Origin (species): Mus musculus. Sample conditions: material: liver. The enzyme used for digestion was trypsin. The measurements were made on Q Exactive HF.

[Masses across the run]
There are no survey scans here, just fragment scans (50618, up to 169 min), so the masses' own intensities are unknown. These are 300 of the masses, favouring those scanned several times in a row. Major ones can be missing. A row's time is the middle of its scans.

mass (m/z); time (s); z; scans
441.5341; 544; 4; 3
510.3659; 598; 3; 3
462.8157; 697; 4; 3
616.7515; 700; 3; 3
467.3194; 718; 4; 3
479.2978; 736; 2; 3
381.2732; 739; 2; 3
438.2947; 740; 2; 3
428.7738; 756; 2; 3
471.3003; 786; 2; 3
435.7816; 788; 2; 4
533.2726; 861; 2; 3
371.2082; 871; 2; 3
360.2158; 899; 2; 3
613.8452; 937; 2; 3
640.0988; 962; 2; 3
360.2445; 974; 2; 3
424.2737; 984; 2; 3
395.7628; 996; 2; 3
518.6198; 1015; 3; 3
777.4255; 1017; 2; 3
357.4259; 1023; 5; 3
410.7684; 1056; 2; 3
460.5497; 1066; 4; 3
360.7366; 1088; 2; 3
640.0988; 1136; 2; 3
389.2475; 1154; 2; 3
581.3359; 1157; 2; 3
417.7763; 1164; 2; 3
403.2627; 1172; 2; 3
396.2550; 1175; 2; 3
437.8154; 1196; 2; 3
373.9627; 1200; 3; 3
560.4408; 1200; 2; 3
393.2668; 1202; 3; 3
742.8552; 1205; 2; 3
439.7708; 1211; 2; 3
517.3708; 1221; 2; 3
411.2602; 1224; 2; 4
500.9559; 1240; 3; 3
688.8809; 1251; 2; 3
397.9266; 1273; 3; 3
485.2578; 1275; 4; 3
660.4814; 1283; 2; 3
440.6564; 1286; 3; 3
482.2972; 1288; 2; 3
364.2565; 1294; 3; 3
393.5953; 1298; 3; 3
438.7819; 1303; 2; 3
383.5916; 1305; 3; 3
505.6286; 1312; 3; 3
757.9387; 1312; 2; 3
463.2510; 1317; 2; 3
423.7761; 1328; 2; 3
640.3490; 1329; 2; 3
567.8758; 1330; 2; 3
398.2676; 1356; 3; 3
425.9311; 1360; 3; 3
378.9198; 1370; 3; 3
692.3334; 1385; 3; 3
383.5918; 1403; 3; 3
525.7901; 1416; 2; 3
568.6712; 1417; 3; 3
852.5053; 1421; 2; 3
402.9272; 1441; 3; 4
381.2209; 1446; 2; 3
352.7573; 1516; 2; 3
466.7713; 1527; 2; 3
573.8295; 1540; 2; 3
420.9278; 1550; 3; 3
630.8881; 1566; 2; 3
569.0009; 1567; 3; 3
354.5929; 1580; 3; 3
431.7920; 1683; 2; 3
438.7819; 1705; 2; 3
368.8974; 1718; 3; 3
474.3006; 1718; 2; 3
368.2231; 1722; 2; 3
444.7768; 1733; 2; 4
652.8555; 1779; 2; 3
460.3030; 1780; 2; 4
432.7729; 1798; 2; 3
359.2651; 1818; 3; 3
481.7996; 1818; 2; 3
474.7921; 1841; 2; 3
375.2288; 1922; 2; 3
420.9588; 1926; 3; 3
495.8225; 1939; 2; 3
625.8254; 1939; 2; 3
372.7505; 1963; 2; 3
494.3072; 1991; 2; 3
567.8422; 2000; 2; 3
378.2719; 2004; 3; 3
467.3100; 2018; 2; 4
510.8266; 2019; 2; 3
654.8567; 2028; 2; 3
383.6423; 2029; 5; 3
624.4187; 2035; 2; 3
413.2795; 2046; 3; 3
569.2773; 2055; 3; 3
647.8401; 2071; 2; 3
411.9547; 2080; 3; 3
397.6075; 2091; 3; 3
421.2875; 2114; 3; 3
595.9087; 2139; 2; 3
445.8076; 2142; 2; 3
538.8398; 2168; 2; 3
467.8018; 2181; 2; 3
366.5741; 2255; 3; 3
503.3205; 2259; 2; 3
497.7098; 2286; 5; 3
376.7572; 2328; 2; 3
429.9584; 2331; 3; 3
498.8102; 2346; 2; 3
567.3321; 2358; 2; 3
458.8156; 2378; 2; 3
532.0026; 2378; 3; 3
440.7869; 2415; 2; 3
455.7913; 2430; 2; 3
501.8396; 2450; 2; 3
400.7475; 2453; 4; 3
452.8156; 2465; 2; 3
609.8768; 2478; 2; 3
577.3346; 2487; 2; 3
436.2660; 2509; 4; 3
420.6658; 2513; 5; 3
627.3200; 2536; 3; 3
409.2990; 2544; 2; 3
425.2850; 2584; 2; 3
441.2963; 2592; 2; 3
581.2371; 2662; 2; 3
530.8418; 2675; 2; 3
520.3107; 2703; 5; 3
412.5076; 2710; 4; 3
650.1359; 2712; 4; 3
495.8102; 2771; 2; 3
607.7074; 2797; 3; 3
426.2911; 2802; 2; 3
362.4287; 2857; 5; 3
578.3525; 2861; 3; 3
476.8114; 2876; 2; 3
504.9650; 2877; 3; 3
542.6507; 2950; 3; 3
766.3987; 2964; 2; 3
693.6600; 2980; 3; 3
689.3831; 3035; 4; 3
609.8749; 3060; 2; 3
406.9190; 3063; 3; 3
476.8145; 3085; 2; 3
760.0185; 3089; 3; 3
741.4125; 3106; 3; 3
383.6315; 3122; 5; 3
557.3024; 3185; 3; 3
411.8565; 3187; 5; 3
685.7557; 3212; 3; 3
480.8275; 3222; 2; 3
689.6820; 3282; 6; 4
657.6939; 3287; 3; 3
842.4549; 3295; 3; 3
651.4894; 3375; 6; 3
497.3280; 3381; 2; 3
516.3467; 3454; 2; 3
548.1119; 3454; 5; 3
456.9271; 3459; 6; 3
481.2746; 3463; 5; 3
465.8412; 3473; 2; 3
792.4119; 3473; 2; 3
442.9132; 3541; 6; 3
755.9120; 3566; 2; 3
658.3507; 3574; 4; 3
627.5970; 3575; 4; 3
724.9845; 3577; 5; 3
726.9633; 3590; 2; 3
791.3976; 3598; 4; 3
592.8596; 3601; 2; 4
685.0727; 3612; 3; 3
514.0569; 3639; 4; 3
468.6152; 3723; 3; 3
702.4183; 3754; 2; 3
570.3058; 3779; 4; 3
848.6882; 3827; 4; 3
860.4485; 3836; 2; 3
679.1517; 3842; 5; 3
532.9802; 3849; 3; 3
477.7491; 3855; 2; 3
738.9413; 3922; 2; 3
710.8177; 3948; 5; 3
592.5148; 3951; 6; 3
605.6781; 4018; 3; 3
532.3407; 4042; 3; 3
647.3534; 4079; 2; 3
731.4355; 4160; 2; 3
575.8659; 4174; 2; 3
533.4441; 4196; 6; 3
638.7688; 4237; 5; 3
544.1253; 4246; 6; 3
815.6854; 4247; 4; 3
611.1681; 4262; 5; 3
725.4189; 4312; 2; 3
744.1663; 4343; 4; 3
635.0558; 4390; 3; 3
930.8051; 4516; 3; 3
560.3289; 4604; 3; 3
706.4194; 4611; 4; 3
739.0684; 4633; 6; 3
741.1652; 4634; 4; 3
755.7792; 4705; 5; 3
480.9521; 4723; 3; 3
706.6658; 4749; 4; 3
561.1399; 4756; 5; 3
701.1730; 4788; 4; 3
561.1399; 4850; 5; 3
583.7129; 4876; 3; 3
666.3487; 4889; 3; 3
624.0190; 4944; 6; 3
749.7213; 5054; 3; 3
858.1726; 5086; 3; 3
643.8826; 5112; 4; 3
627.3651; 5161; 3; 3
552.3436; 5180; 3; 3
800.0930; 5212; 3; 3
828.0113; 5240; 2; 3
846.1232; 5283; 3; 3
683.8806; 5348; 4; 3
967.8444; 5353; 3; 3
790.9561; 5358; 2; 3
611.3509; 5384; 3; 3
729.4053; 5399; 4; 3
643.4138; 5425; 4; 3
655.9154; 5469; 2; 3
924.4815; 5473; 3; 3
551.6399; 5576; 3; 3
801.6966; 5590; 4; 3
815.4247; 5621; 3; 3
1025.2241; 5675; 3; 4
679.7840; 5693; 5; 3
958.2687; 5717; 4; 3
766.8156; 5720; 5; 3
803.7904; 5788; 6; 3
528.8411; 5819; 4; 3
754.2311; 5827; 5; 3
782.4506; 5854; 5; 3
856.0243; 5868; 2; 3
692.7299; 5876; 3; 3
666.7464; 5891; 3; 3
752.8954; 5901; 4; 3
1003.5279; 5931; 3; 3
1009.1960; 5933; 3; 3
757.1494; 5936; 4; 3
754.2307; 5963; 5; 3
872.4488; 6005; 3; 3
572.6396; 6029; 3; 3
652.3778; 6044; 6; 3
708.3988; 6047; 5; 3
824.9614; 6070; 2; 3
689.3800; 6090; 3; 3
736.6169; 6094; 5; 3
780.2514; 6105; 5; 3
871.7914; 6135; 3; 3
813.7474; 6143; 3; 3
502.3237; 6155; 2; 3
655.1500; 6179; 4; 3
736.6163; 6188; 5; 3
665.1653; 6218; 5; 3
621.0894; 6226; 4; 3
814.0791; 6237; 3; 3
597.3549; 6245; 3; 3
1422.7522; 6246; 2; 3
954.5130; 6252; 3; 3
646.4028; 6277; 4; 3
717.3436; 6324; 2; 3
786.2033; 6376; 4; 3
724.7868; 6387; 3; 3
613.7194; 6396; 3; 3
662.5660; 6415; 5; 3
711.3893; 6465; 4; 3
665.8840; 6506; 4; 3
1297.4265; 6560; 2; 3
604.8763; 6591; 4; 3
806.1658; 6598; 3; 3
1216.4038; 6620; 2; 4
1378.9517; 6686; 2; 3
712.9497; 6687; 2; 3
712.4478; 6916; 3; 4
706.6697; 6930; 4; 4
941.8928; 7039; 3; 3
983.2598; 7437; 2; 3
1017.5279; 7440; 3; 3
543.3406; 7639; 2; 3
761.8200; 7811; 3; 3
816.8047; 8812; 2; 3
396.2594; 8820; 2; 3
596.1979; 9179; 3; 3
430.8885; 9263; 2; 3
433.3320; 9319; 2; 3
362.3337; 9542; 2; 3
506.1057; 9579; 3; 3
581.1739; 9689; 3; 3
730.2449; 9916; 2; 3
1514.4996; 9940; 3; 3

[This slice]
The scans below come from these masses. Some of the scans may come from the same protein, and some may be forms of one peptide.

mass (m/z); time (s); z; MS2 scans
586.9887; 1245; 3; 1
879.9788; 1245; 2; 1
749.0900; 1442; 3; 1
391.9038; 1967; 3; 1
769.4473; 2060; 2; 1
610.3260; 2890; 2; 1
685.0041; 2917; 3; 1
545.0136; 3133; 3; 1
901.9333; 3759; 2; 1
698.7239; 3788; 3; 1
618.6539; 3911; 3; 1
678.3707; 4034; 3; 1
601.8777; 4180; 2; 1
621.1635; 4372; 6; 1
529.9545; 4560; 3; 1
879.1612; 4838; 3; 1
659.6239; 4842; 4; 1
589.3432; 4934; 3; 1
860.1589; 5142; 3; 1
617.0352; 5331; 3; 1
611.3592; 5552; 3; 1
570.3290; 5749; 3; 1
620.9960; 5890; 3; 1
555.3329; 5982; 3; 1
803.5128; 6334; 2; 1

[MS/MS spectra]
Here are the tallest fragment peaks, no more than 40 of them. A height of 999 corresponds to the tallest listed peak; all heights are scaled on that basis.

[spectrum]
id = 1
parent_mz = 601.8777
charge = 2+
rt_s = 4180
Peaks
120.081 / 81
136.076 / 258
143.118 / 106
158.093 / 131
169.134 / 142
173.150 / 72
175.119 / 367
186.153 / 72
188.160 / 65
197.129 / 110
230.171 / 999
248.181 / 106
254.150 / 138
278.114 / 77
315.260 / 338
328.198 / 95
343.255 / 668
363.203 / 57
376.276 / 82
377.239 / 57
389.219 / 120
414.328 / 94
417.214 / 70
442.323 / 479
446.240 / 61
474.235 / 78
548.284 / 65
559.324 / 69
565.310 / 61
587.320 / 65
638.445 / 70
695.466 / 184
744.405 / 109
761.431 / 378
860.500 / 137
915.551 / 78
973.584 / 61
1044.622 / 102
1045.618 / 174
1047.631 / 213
Peak identities:
175.12 y1
565.31 y5
761.43 y7
860.50 y8
343.26 b1
442.32 b2
638.45 b4
695.47 b5
915.55 b7
158.09 y1-NH3
328.20 y3-NH3
548.28 y5-NH3
744.41 y7-NH3
315.26 a1
414.33 a2
169.13 VP-CO internal
197.13 VP internal
254.15 PVG internal
278.11 GYG internal
417.21 PVGY internal
474.24 PVGYG internal
587.32 PVGYGI internal
136.08 imm. Y
230.17 tag ion
Matches:
1) [+229.1629]-LVPVGYGIR | near certain, 99%
From: Elongation factor 1-delta (Eef1d, P57776)

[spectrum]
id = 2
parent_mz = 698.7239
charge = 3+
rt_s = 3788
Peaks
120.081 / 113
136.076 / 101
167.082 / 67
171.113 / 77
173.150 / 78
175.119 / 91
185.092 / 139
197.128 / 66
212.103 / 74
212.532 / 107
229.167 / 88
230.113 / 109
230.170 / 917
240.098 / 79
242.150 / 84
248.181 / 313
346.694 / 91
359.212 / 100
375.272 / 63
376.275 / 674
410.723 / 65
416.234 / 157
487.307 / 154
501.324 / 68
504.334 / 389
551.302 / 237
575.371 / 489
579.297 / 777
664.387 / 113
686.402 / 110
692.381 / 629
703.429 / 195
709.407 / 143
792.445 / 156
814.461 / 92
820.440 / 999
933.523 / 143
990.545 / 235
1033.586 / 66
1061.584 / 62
Peak identities:
376.28 y1
504.33 y2
575.37 y3
703.43 y4
1033.59 y7
359.21 b1
416.23 b2
579.30 b3
692.38 b4
820.44 b5
933.52 b6
990.55 b7
1061.58 b8
487.31 y2-NH3
686.40 y4-NH3
814.46 y5-NH3
551.30 a3
664.39 a4
792.45 a5
171.11 IG internal
212.10 TQ-H2O internal
230.11 TQ internal
242.15 LQ internal
136.08 imm. Y
230.17 tag ion
Matches:
1) [+229.1629]-EGYLQIGATTQQAQK[+229.1629] | near certain, 99%
From: Carboxylesterase 1E (Ces1e, Q64176)

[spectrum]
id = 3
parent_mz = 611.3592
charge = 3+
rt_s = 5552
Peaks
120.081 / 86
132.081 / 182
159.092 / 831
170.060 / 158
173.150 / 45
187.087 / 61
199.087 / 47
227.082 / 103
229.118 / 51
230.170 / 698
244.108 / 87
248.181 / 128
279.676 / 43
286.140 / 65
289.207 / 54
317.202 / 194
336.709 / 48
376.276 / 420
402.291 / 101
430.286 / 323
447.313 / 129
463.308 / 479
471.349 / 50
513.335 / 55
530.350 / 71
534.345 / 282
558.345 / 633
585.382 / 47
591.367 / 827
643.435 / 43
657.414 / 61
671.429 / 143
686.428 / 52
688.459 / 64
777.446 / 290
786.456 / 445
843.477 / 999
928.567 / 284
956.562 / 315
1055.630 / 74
Peak identities:
376.28 y1
463.31 y2
534.35 y3
591.37 y4
777.45 y5
317.20 b1
430.29 b2
558.35 b3
671.43 b4
786.46 b5
843.48 b6
956.56 b7
1055.63 b8
289.21 a1
402.29 a2
530.35 a3
643.44 a4
928.57 a7
229.12 LD internal
244.11 WG internal
286.14 LDG internal
159.09 imm. W
230.17 tag ion
Matches:
1) [+229.1629]-SIQLDGLVWGASK[+229.1629] | near certain, 99%
From: Elongation factor 1-delta (Eef1d, P57776)

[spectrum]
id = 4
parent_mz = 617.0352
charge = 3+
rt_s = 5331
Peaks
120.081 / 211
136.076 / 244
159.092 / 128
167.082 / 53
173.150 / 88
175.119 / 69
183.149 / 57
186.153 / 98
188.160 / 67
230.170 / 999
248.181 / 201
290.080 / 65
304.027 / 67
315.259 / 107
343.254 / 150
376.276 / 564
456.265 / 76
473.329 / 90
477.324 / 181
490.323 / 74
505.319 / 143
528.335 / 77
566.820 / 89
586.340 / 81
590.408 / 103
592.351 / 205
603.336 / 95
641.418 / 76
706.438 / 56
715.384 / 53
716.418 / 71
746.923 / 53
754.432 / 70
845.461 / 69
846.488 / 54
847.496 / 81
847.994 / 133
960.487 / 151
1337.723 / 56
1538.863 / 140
Peak identities: -
Matches: unassigned

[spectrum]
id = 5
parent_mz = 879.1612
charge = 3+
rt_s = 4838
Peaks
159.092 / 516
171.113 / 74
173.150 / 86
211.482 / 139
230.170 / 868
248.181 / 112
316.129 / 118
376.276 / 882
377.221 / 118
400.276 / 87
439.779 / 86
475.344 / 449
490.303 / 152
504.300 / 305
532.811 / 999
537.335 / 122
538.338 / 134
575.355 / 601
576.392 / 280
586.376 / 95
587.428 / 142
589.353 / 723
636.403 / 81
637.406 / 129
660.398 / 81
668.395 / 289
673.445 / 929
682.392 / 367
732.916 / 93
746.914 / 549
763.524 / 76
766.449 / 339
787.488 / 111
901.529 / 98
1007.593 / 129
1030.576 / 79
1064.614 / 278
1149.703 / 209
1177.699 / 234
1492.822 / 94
Peak identities:
376.28 y1
475.34 y2
576.39 y3
673.45 y4
787.49 y5
901.53 y6
1030.58 y7
587.43 b1
439.78 b4++
1007.59 b5
504.30 b5++
1064.61 b6
532.81 b6++
1177.70 b7
589.35 b7++
682.39 b8++
1492.82 b9
746.91 b9++
763.52 a3
1149.70 a7
171.11 GL internal
316.13 WE internal
159.09 imm. W
230.17 tag ion
Matches:
1) [+229.1629]-K[+229.1629]GFSEGLWEIENNPTVK[+229.1629] | near certain, 99%
From: Hepatoma-derived growth factor (Hdgf, P51859)

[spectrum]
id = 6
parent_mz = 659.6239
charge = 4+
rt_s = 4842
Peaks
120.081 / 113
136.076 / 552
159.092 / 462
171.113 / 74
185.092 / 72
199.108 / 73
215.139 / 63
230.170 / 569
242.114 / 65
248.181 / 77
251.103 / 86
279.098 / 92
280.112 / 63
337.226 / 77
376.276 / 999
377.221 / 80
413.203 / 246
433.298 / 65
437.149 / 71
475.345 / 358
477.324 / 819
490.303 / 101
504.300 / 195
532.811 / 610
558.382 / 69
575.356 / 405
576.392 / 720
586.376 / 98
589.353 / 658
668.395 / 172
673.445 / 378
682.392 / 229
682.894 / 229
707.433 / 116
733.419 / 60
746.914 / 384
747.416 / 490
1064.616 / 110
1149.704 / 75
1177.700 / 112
The same neutral mass as scan 5, at another charge and at about the same time. Shared peaks include that scan's b7, b7++, b8++, b9++, y1, y2, y3 and y4.
Peak identities:
376.28 y1
475.35 y2
576.39 y3
673.45 y4
337.23 y4++
504.30 b5++
1064.62 b6
532.81 b6++
1177.70 b7
589.35 b7++
682.39 b8++
746.91 b9++
558.38 y3-H2O
1149.70 a7
171.11 GL internal
199.11 PT internal
120.08 imm. F
159.09 imm. W
230.17 tag ion
682.89 b8++ isotope
747.42 b9++ isotope
Matches:
1) [+229.1629]-K[+229.1629]GFSEGLWEIENNPTVK[+229.1629] | near certain, 99%
From: Hepatoma-derived growth factor (Hdgf, P51859)

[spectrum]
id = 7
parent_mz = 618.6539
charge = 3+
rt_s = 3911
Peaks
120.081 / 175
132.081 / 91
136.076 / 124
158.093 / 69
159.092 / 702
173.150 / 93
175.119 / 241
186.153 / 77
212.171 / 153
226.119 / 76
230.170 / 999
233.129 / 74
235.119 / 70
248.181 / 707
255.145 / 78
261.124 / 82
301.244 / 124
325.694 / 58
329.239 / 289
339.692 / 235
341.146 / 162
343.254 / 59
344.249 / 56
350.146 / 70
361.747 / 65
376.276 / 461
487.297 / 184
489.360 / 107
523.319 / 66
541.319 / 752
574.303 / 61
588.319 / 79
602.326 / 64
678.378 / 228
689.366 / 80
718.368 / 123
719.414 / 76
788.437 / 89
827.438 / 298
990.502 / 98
Peak identities:
175.12 y1
487.30 y4
602.33 y5
827.44 y7
990.50 y8
329.24 b1
541.32 b3
678.38 b4
339.69 b4++
158.09 y1-NH3
301.24 a1
226.12 PQ internal
233.13 YP-CO internal
261.12 YP internal
341.15 PQD internal
350.15 PDH internal
136.08 imm. Y
159.09 imm. W
230.17 tag ion
Matches:
1) [+229.1629]-VPDHWYPQDLQAR | near certain, 99%
From: Glutathione S-transferase theta-1 (Gstt1, Q64471)

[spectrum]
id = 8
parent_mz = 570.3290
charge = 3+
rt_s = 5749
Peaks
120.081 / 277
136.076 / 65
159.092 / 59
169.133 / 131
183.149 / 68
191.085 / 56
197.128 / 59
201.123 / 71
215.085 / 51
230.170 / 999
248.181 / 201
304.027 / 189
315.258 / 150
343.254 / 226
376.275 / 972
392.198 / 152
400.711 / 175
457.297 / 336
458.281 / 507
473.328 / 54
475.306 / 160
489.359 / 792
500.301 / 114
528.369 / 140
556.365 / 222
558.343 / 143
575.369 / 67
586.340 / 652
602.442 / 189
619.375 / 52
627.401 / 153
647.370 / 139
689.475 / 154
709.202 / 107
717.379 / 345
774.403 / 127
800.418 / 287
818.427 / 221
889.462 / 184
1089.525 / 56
Peak identities:
376.28 y1
489.36 y2
602.44 y3
689.48 y4
343.25 b1
458.28 b2
586.34 b3
717.38 b4
818.43 b5
889.46 b6
800.42 b5-H2O
1089.53 b8-H2O
315.26 a1
558.34 a3
201.12 SL internal
230.17 tag ion
Matches:
1) [+229.1629]-LDQMTAMSLLK[+229.1629] | near certain, 99%
From: Carboxylesterase 1E (Ces1e, Q64176)

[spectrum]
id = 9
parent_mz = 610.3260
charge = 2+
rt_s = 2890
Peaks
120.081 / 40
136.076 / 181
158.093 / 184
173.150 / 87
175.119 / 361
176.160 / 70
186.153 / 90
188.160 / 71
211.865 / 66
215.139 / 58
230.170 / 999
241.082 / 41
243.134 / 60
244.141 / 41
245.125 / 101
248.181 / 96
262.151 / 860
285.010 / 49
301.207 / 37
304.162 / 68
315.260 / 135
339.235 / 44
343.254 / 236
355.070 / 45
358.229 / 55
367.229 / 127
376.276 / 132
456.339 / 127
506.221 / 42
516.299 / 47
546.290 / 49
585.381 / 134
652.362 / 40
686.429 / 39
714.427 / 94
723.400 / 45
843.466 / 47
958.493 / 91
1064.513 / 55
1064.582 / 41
Peak identities:
175.12 y1
262.15 y2
506.22 y4
343.25 b1
456.34 b2
585.38 b3
714.43 b4
843.47 b5
958.49 b6
158.09 y1-NH3
244.14 y2-H2O
245.13 y2-NH3
315.26 a1
686.43 a4
215.14 LE-CO internal
243.13 LE internal
230.17 tag ion
Matches:
1) [+229.1629]-LLEEEDSR | very likely, 90%
From: Coiled-coil domain-containing protein 124 (Ccdc124, Q9D8X2)

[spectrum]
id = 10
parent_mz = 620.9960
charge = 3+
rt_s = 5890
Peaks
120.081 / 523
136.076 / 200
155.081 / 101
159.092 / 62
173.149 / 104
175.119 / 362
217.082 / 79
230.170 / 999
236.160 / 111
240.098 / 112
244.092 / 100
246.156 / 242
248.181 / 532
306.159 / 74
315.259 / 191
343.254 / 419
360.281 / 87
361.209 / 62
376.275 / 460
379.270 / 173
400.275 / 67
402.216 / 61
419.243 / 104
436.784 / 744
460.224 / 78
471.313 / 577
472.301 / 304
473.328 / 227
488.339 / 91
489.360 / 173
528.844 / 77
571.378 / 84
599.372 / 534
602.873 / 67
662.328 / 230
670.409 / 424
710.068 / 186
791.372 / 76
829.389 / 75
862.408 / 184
Peak identities:
175.12 y1
306.16 y2
419.24 y3
662.33 y5
791.37 y6
862.41 y7
343.25 b1
471.31 b2
599.37 b3
670.41 b4
402.22 y3-NH3
315.26 a1
571.38 a3
230.17 tag ion
Matches:
1) [+229.1629]-LQQALTDAENEIMR | near certain, 99%
From: Thyroid hormone receptor interactor 11 (Trip11, B2RY51)

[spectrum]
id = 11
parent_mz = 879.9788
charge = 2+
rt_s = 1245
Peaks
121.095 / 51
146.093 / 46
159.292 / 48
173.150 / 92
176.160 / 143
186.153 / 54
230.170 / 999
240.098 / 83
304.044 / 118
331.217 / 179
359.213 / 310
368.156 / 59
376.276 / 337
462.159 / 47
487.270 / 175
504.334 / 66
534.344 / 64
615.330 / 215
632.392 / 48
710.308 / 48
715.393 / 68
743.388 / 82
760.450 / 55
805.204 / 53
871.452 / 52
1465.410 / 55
Peak identities:
376.28 y1
504.33 y2
632.39 y3
760.45 y4
359.21 b1
487.27 b2
615.33 b3
743.39 b4
871.45 b5
331.22 a1
715.39 a4
230.17 tag ion
Matches:
1) [+229.1629]-EQQQQQQQQK[+229.1629] | near certain, 99%
From: ATP-binding cassette sub-family F member 1 (Abcf1, Q6P542)

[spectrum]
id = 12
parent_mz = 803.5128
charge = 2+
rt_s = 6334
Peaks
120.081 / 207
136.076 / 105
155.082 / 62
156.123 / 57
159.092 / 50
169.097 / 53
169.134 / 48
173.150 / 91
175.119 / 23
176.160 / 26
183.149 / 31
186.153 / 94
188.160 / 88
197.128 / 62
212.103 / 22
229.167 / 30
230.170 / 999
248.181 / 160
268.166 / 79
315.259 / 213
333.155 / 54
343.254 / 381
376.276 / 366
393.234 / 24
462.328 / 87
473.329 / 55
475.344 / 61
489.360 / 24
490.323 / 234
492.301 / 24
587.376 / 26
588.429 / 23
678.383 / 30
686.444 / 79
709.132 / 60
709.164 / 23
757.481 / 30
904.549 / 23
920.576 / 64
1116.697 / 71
Peak identities:
376.28 y1
475.34 y2
588.43 y3
920.58 y6
1116.70 y8
343.25 b1
490.32 b2
587.38 b3
686.44 b4
757.48 b5
904.55 b6
315.26 a1
462.33 a2
169.13 PV-CO internal
197.13 PV internal
268.17 PVA internal
333.16 AFN internal
120.08 imm. F
230.17 tag ion
Matches:
1) [+229.1629]-LFPVAFNLVK[+229.1629] | near certain, 99%
From: SEC14-like protein 4 (Sec14l4, Q8R0F9)

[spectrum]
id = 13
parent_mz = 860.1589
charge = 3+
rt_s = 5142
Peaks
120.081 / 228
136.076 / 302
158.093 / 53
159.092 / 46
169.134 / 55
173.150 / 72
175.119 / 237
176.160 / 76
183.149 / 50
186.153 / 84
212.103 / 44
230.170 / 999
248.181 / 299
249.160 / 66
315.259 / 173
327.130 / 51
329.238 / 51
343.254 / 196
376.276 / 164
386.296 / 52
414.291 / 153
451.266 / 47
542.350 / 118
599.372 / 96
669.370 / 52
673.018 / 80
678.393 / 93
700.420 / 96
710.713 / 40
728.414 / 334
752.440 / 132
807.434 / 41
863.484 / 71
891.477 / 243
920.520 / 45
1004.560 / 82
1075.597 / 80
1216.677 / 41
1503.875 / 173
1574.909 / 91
Peak identities:
175.12 y1
451.27 y3
678.39 y5
807.43 y6
920.52 y7
1503.88 y10
752.44 y10++
1574.91 y11
343.25 b1
414.29 b2
542.35 b3
599.37 b4
728.41 b5
891.48 b6
1004.56 b7
1075.60 b8
158.09 y1-NH3
315.26 a1
386.30 a2
700.42 a5
863.48 a6
136.08 imm. Y
230.17 tag ion
Matches:
1) [+229.1629]-LAQGEYIAPEK[+229.1629]IENIYLR | near certain, 99%
From: Long-chain-fatty-acid--CoA ligase 1 (Acsl1, P41216)

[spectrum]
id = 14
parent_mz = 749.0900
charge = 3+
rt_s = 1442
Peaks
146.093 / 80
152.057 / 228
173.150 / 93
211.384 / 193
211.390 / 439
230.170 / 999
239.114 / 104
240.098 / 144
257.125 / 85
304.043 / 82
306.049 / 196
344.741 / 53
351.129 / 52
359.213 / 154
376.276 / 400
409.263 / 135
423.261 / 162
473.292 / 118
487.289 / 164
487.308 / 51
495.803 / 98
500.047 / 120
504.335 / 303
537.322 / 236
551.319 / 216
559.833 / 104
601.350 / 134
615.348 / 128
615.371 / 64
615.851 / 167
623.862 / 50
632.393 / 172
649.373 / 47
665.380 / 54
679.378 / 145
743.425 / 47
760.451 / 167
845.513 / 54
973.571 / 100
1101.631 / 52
Against scan 11, the neutral mass is about 486.31 Da heavier. Shared peaks include that scan's b1, y1, y2, y3 and y4. Moved by the same mass: scan 11's b2 to 973.57 (b4 here), b3 to 1101.63 (b5 here).
Peak identities:
376.28 y1
504.34 y2
632.39 y3
760.45 y4
359.21 b1
845.51 b3
423.26 b3++
973.57 b4
487.29 b4++
1101.63 b5
551.32 b5++
615.35 b6++
679.38 b7++
487.31 y2-NH3
615.37 y3-NH3
743.43 K[+229.1629]EQQ internal
230.17 tag ion
615.85 b6++ isotope
Matches:
1) [+229.1629]-EK[+229.1629]EQQQQQQQQK[+229.1629] | near certain, 99%
From: ATP-binding cassette sub-family F member 1 (Abcf1, Q6P542)

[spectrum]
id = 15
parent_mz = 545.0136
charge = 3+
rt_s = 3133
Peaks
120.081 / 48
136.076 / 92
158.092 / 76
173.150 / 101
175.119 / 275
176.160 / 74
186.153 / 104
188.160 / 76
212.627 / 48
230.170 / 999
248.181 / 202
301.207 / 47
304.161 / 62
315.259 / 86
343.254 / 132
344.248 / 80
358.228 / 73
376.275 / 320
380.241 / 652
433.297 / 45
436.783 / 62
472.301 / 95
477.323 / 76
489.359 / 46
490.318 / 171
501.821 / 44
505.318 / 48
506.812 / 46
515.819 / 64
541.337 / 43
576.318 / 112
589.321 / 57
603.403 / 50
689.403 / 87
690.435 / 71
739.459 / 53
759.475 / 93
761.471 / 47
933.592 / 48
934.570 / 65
Peak identities:
376.28 y1
433.30 y2
490.32 y3
603.40 y4
690.44 y5
761.47 y6
759.48 b3
380.24 b3++
436.78 b4++
472.30 b5++
515.82 b6++
506.81 b6-H2O++
230.17 tag ion
Matches:
1) [+229.1629]-K[+229.1629]GDIASLGGK[+229.1629] | near certain, 99%
From: Protein canopy homolog 3 (Cnpy3, Q9DAU1)

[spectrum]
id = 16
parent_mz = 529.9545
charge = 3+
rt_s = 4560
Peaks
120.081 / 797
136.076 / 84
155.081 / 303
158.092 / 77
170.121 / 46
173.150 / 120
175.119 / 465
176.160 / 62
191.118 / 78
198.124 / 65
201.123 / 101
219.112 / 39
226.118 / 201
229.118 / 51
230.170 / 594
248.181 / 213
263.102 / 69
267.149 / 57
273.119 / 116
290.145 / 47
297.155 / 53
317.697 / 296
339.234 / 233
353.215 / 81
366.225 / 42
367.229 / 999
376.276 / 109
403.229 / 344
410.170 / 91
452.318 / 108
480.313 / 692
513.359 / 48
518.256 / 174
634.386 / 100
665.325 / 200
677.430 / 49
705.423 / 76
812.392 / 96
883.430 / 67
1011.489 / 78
Peak identities:
175.12 y1
290.15 y2
403.23 y3
518.26 y4
665.33 y5
812.39 y6
883.43 y7
1011.49 y9
367.23 b1
480.31 b2
634.39 b4
317.70 b4++
705.42 b5
353.22 b5++
158.09 y1-NH3
273.12 y2-NH3
339.23 a1
452.32 a2
677.43 a5
155.08 PG internal
191.12 AF-CO internal
201.12 DI-CO internal
219.11 AF internal
226.12 PGA internal
229.12 DI internal
263.10 FD internal
297.16 PGAA internal
410.17 FFD internal
120.08 imm. F
230.17 tag ion
Matches:
1) [+229.1629]-HIPGAAFFDIDR | near certain, 99%
From: 3-mercaptopyruvate sulfurtransferase (Mpst, Q99J99)

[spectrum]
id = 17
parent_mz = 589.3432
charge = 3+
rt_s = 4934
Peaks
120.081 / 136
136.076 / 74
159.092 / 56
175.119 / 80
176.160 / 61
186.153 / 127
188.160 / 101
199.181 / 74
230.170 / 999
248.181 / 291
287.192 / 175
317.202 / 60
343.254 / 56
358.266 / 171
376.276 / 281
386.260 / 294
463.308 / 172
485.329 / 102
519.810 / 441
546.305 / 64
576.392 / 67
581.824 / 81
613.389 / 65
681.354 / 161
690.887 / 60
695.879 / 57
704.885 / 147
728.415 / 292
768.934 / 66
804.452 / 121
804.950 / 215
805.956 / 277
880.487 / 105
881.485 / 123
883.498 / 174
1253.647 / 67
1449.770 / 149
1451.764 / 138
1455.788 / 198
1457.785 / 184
Peak identities: -
Matches: no reliable match

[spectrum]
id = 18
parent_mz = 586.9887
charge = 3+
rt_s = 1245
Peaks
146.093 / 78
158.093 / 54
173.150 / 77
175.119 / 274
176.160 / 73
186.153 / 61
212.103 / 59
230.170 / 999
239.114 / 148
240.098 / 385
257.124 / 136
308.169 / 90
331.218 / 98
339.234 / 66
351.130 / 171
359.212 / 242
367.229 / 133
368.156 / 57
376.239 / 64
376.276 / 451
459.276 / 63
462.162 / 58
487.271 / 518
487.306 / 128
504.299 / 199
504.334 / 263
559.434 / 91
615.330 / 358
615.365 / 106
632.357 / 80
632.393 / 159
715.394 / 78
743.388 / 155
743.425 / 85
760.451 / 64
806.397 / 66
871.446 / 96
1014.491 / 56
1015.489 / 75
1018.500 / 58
The same neutral mass as scan 11, in a different charge state and at about the same time. Recurring here: scan 11's b2, b3, b4, b5, y1, y2, y3 and y4.
Peak identities:
376.28 y1
504.33 y2
632.39 y3
760.45 y4
359.21 b1
487.27 b2
615.33 b3
743.39 b4
871.45 b5
487.31 y2-NH3
615.37 y3-NH3
743.43 y4-NH3
331.22 a1
459.28 a2
715.39 a4
257.12 QQ internal
230.17 tag ion
Matches:
1) [+229.1629]-EQQQQQQQQK[+229.1629] | near certain, 99%
From: ATP-binding cassette sub-family F member 1 (Abcf1, Q6P542)

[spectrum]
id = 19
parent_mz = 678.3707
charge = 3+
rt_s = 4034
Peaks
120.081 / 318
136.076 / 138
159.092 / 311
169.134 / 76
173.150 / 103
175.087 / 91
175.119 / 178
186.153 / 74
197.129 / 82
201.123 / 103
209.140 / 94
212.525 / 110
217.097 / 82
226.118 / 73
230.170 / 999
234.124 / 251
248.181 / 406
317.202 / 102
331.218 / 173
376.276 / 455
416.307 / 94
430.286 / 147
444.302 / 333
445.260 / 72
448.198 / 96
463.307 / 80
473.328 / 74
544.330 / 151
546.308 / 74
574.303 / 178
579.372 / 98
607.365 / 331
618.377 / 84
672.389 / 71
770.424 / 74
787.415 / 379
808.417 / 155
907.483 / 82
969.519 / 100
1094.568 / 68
Peak identities:
376.28 y1
618.38 y3
317.20 b1
430.29 b2
544.33 b3
672.39 b4
787.42 b5
969.52 b7-H2O
230.17 tag ion
Matches:
1) [+229.1629]-SLNQDISLAEDNQK[+229.1629] | near certain, 99%
From: Thyroid hormone receptor interactor 11 (Trip11, B2RY51)

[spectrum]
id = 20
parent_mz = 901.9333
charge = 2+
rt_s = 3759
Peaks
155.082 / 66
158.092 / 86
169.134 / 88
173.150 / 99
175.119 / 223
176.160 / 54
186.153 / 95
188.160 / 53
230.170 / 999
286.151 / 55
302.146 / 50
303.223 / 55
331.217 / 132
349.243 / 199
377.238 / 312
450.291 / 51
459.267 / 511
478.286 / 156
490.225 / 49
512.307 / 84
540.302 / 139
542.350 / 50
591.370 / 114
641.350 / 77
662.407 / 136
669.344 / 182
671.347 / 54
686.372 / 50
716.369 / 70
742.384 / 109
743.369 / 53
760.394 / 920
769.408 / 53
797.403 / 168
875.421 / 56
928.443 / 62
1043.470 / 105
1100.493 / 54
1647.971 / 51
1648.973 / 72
Peak identities:
175.12 y1
760.39 y8
875.42 y9
377.24 b1
540.30 b2
669.34 b3
797.40 b4
928.44 b5
1043.47 b6
1100.49 b7
158.09 y1-NH3
302.15 y3-NH3
490.23 y5-NH3
742.38 y8-H2O
743.37 y8-NH3
349.24 a1
512.31 a2
641.35 a3
769.41 a4
155.08 GP internal
230.17 tag ion
Matches:
1) [+229.1629]-FYEQMN[+0.9840]GPVTSGSR | near certain, 99%
From: Elongation factor 1-delta (Eef1d, P57776)

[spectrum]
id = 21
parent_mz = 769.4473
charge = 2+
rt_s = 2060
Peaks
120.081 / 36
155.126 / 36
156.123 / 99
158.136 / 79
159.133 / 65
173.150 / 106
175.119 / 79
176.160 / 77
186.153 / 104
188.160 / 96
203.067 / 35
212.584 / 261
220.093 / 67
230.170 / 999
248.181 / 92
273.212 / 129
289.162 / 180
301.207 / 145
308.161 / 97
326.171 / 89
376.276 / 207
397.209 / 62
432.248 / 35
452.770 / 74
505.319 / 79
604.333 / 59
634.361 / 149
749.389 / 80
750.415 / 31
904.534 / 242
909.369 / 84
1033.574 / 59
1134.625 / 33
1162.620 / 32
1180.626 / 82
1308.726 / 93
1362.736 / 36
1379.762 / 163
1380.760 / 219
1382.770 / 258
Peak identities:
376.28 y1
505.32 y2
634.36 y3
749.39 y4
301.21 b1
432.25 b2
904.53 b4
452.77 b4++
1033.57 b5
1162.62 b6
273.21 a1
1134.63 a6
604.33 MK[+229.1629]D internal
230.17 tag ion
Matches:
1) [+229.1629]-AMK[+229.1629]DEEK[+229.1629] | near certain, 99%
From: Tropomyosin beta chain (Tpm2, P58774) (or a close relative)

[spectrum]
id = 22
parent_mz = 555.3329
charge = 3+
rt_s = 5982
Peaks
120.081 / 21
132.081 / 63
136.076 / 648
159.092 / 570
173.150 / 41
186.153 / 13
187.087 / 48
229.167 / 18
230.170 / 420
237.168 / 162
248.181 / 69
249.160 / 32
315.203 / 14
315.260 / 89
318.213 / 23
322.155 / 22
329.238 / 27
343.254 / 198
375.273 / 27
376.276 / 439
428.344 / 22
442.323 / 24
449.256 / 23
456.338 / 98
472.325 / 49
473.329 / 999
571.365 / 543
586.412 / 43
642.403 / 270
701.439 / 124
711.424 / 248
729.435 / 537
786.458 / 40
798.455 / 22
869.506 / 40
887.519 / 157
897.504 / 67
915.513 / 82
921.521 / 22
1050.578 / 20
Peak identities:
376.28 y1
473.33 y2
237.17 y2++
586.41 y3
343.25 b1
456.34 b2
571.37 b3
642.40 b4
729.44 b5
915.51 b6
711.42 b5-H2O
897.50 b6-H2O
315.26 a1
428.34 a2
701.44 a5
887.52 a6
136.08 imm. Y
159.09 imm. W
230.17 tag ion
Matches:
1) [+229.1629]-LLDASWYLPK[+229.1629] | near certain, 99%
From: 3-mercaptopyruvate sulfurtransferase (Mpst, Q99J99)

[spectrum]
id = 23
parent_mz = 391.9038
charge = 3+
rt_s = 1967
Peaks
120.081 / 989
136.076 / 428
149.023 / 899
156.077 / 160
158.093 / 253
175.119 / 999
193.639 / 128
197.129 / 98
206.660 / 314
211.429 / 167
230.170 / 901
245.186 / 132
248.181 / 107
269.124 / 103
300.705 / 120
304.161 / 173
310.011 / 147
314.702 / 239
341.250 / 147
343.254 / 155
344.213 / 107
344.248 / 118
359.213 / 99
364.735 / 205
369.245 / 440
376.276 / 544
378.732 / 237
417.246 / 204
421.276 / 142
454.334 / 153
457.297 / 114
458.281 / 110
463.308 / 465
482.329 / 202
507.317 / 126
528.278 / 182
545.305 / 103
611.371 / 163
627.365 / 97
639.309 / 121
Peak identities:
175.12 y1
304.16 y2
417.25 y3
545.31 y4
193.64 b1++
314.70 b3++
378.73 b4++
158.09 y1-NH3
528.28 y4-NH3
482.33 b2-NH3
611.37 b3-NH3
230.17 tag ion
Matches:
1) [+229.1629]-RLEQLER via the M+1 peak | near certain, 99%
From: Coiled-coil domain-containing protein 124 (Ccdc124, Q9D8X2) (or a close relative)

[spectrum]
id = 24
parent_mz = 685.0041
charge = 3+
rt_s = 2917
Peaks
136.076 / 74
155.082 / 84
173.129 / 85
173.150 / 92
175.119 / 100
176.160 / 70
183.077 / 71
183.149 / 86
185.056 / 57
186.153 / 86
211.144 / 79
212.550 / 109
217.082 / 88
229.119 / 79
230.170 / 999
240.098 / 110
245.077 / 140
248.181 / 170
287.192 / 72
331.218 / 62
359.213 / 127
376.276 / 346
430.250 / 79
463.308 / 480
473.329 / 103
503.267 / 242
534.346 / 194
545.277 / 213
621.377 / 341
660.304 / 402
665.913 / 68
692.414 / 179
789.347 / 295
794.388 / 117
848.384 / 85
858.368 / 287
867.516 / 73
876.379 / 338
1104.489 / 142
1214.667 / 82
Peak identities:
376.28 y1
463.31 y2
534.35 y3
621.38 y4
692.41 y5
359.21 b1
430.25 b2
545.28 b3
660.30 b4
789.35 b5
876.38 b6
1104.49 b8
858.37 b6-H2O
331.22 a1
848.38 a6
217.08 ES internal
229.12 LD internal
245.08 DE internal
230.17 tag ion
Matches:
1) [+229.1629]-EADDESLDEQASASK[+229.1629] | near certain, 99%
From: Cdc42 effector protein 4 (Cdc42ep4, Q9JM96)

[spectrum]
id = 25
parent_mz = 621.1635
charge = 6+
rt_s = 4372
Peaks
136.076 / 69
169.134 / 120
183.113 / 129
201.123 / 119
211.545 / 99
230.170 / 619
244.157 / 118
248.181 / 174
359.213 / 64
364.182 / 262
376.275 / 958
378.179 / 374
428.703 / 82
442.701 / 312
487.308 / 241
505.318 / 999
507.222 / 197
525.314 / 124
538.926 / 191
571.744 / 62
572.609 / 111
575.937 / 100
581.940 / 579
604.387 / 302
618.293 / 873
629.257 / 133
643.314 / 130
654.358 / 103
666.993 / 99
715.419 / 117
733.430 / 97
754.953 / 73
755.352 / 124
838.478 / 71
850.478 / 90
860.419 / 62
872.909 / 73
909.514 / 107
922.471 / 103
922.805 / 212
Peak identities:
376.28 y1
505.32 y2
604.39 y3
733.43 y4
359.21 b1
618.29 b4
755.35 b5
378.18 b5++
442.70 b6++
507.22 b7++
571.74 b8++
629.26 b9++
538.93 b10+++
581.94 b11+++
643.31 b13+++
666.99 b14+++
487.31 y2-H2O
244.16 y2-H2O++
715.42 y4-H2O
230.17 tag ion
Matches:
1) [+229.1629]-ESGDHEEEDK[+229.1629]EIAALEGERPLPVEVEK[+229.1629] | near certain, 99%
From: Hepatoma-derived growth factor (Hdgf, P51859)

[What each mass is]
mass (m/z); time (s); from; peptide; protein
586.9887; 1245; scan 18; [+229.1629]-EQQQQQQQQK[+229.1629]; Abcf1
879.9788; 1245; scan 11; [+229.1629]-EQQQQQQQQK[+229.1629]; Abcf1
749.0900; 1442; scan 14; [+229.1629]-EK[+229.1629]EQQQQQQQQK[+229.1629]; Abcf1
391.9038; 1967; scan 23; [+229.1629]-RLEQLER via the M+1 peak; Ccdc124 (or a close relative)
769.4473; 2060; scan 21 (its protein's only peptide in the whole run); [+229.1629]-AMK[+229.1629]DEEK[+229.1629]; Tpm2 (or a close relative) (rests on one peptide)
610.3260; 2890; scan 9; [+229.1629]-LLEEEDSR; Ccdc124
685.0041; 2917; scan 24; [+229.1629]-EADDESLDEQASASK[+229.1629]; Cdc42ep4
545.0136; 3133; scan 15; [+229.1629]-K[+229.1629]GDIASLGGK[+229.1629]; Cnpy3
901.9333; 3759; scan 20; [+229.1629]-FYEQMN[+0.9840]GPVTSGSR; Eef1d
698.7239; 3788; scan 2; [+229.1629]-EGYLQIGATTQQAQK[+229.1629]; Ces1e
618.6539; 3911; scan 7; [+229.1629]-VPDHWYPQDLQAR; Gstt1
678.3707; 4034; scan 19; [+229.1629]-SLNQDISLAEDNQK[+229.1629]; Trip11
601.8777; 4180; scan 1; [+229.1629]-LVPVGYGIR; Eef1d
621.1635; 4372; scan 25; [+229.1629]-ESGDHEEEDK[+229.1629]EIAALEGERPLPVEVEK[+229.1629]; Hdgf
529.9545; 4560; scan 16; [+229.1629]-HIPGAAFFDIDR; Mpst
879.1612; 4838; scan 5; [+229.1629]-K[+229.1629]GFSEGLWEIENNPTVK[+229.1629]; Hdgf
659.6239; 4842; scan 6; [+229.1629]-K[+229.1629]GFSEGLWEIENNPTVK[+229.1629]; Hdgf
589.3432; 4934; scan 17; unknown; -
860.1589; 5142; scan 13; [+229.1629]-LAQGEYIAPEK[+229.1629]IENIYLR; Acsl1
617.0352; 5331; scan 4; unknown; -
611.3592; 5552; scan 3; [+229.1629]-SIQLDGLVWGASK[+229.1629]; Eef1d
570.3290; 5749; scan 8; [+229.1629]-LDQMTAMSLLK[+229.1629]; Ces1e
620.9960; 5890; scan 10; [+229.1629]-LQQALTDAENEIMR; Trip11
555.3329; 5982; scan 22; [+229.1629]-LLDASWYLPK[+229.1629]; Mpst
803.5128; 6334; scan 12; [+229.1629]-LFPVAFNLVK[+229.1629]; Sec14l4

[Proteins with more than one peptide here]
- Scans 1, 3 and 20: 3 peptides of Elongation factor 1-delta (Eef1d, P57776). These scans cover residues 25-38 and 220-241 of its 281 residues.
- Scans 2 and 8: 2 peptides of Carboxylesterase 1E (Ces1e, Q64176). These scans cover residues 372-382 and 523-537 of its 562 residues.
- Scans 5, 6 and 25: 2 peptides of Hepatoma-derived growth factor (Hdgf, P51859). These scans cover residues 80-96 and 171-197 of its 237 residues.
- Scans 9 and 23: 2 peptides of Coiled-coil domain-containing protein 124 (Ccdc124, Q9D8X2). These scans cover residues 60-66 and 73-80 of its 217 residues. 1 of the peptides could also come from a close relative.
- Scans 10 and 19: 2 peptides of Thyroid hormone receptor interactor 11 (Trip11, B2RY51). These scans cover residues 390-403 and 406-419 of its 1976 residues.
- Scans 11, 14 and 18: 2 peptides of ATP-binding cassette sub-family F member 1 (Abcf1, Q6P542). These scans cover residues 61-72 of its 837 residues.
- Scans 16 and 22: 2 peptides of 3-mercaptopyruvate sulfurtransferase (Mpst, Q99J99). These scans cover residues 31-40 and 53-64 of its 297 residues.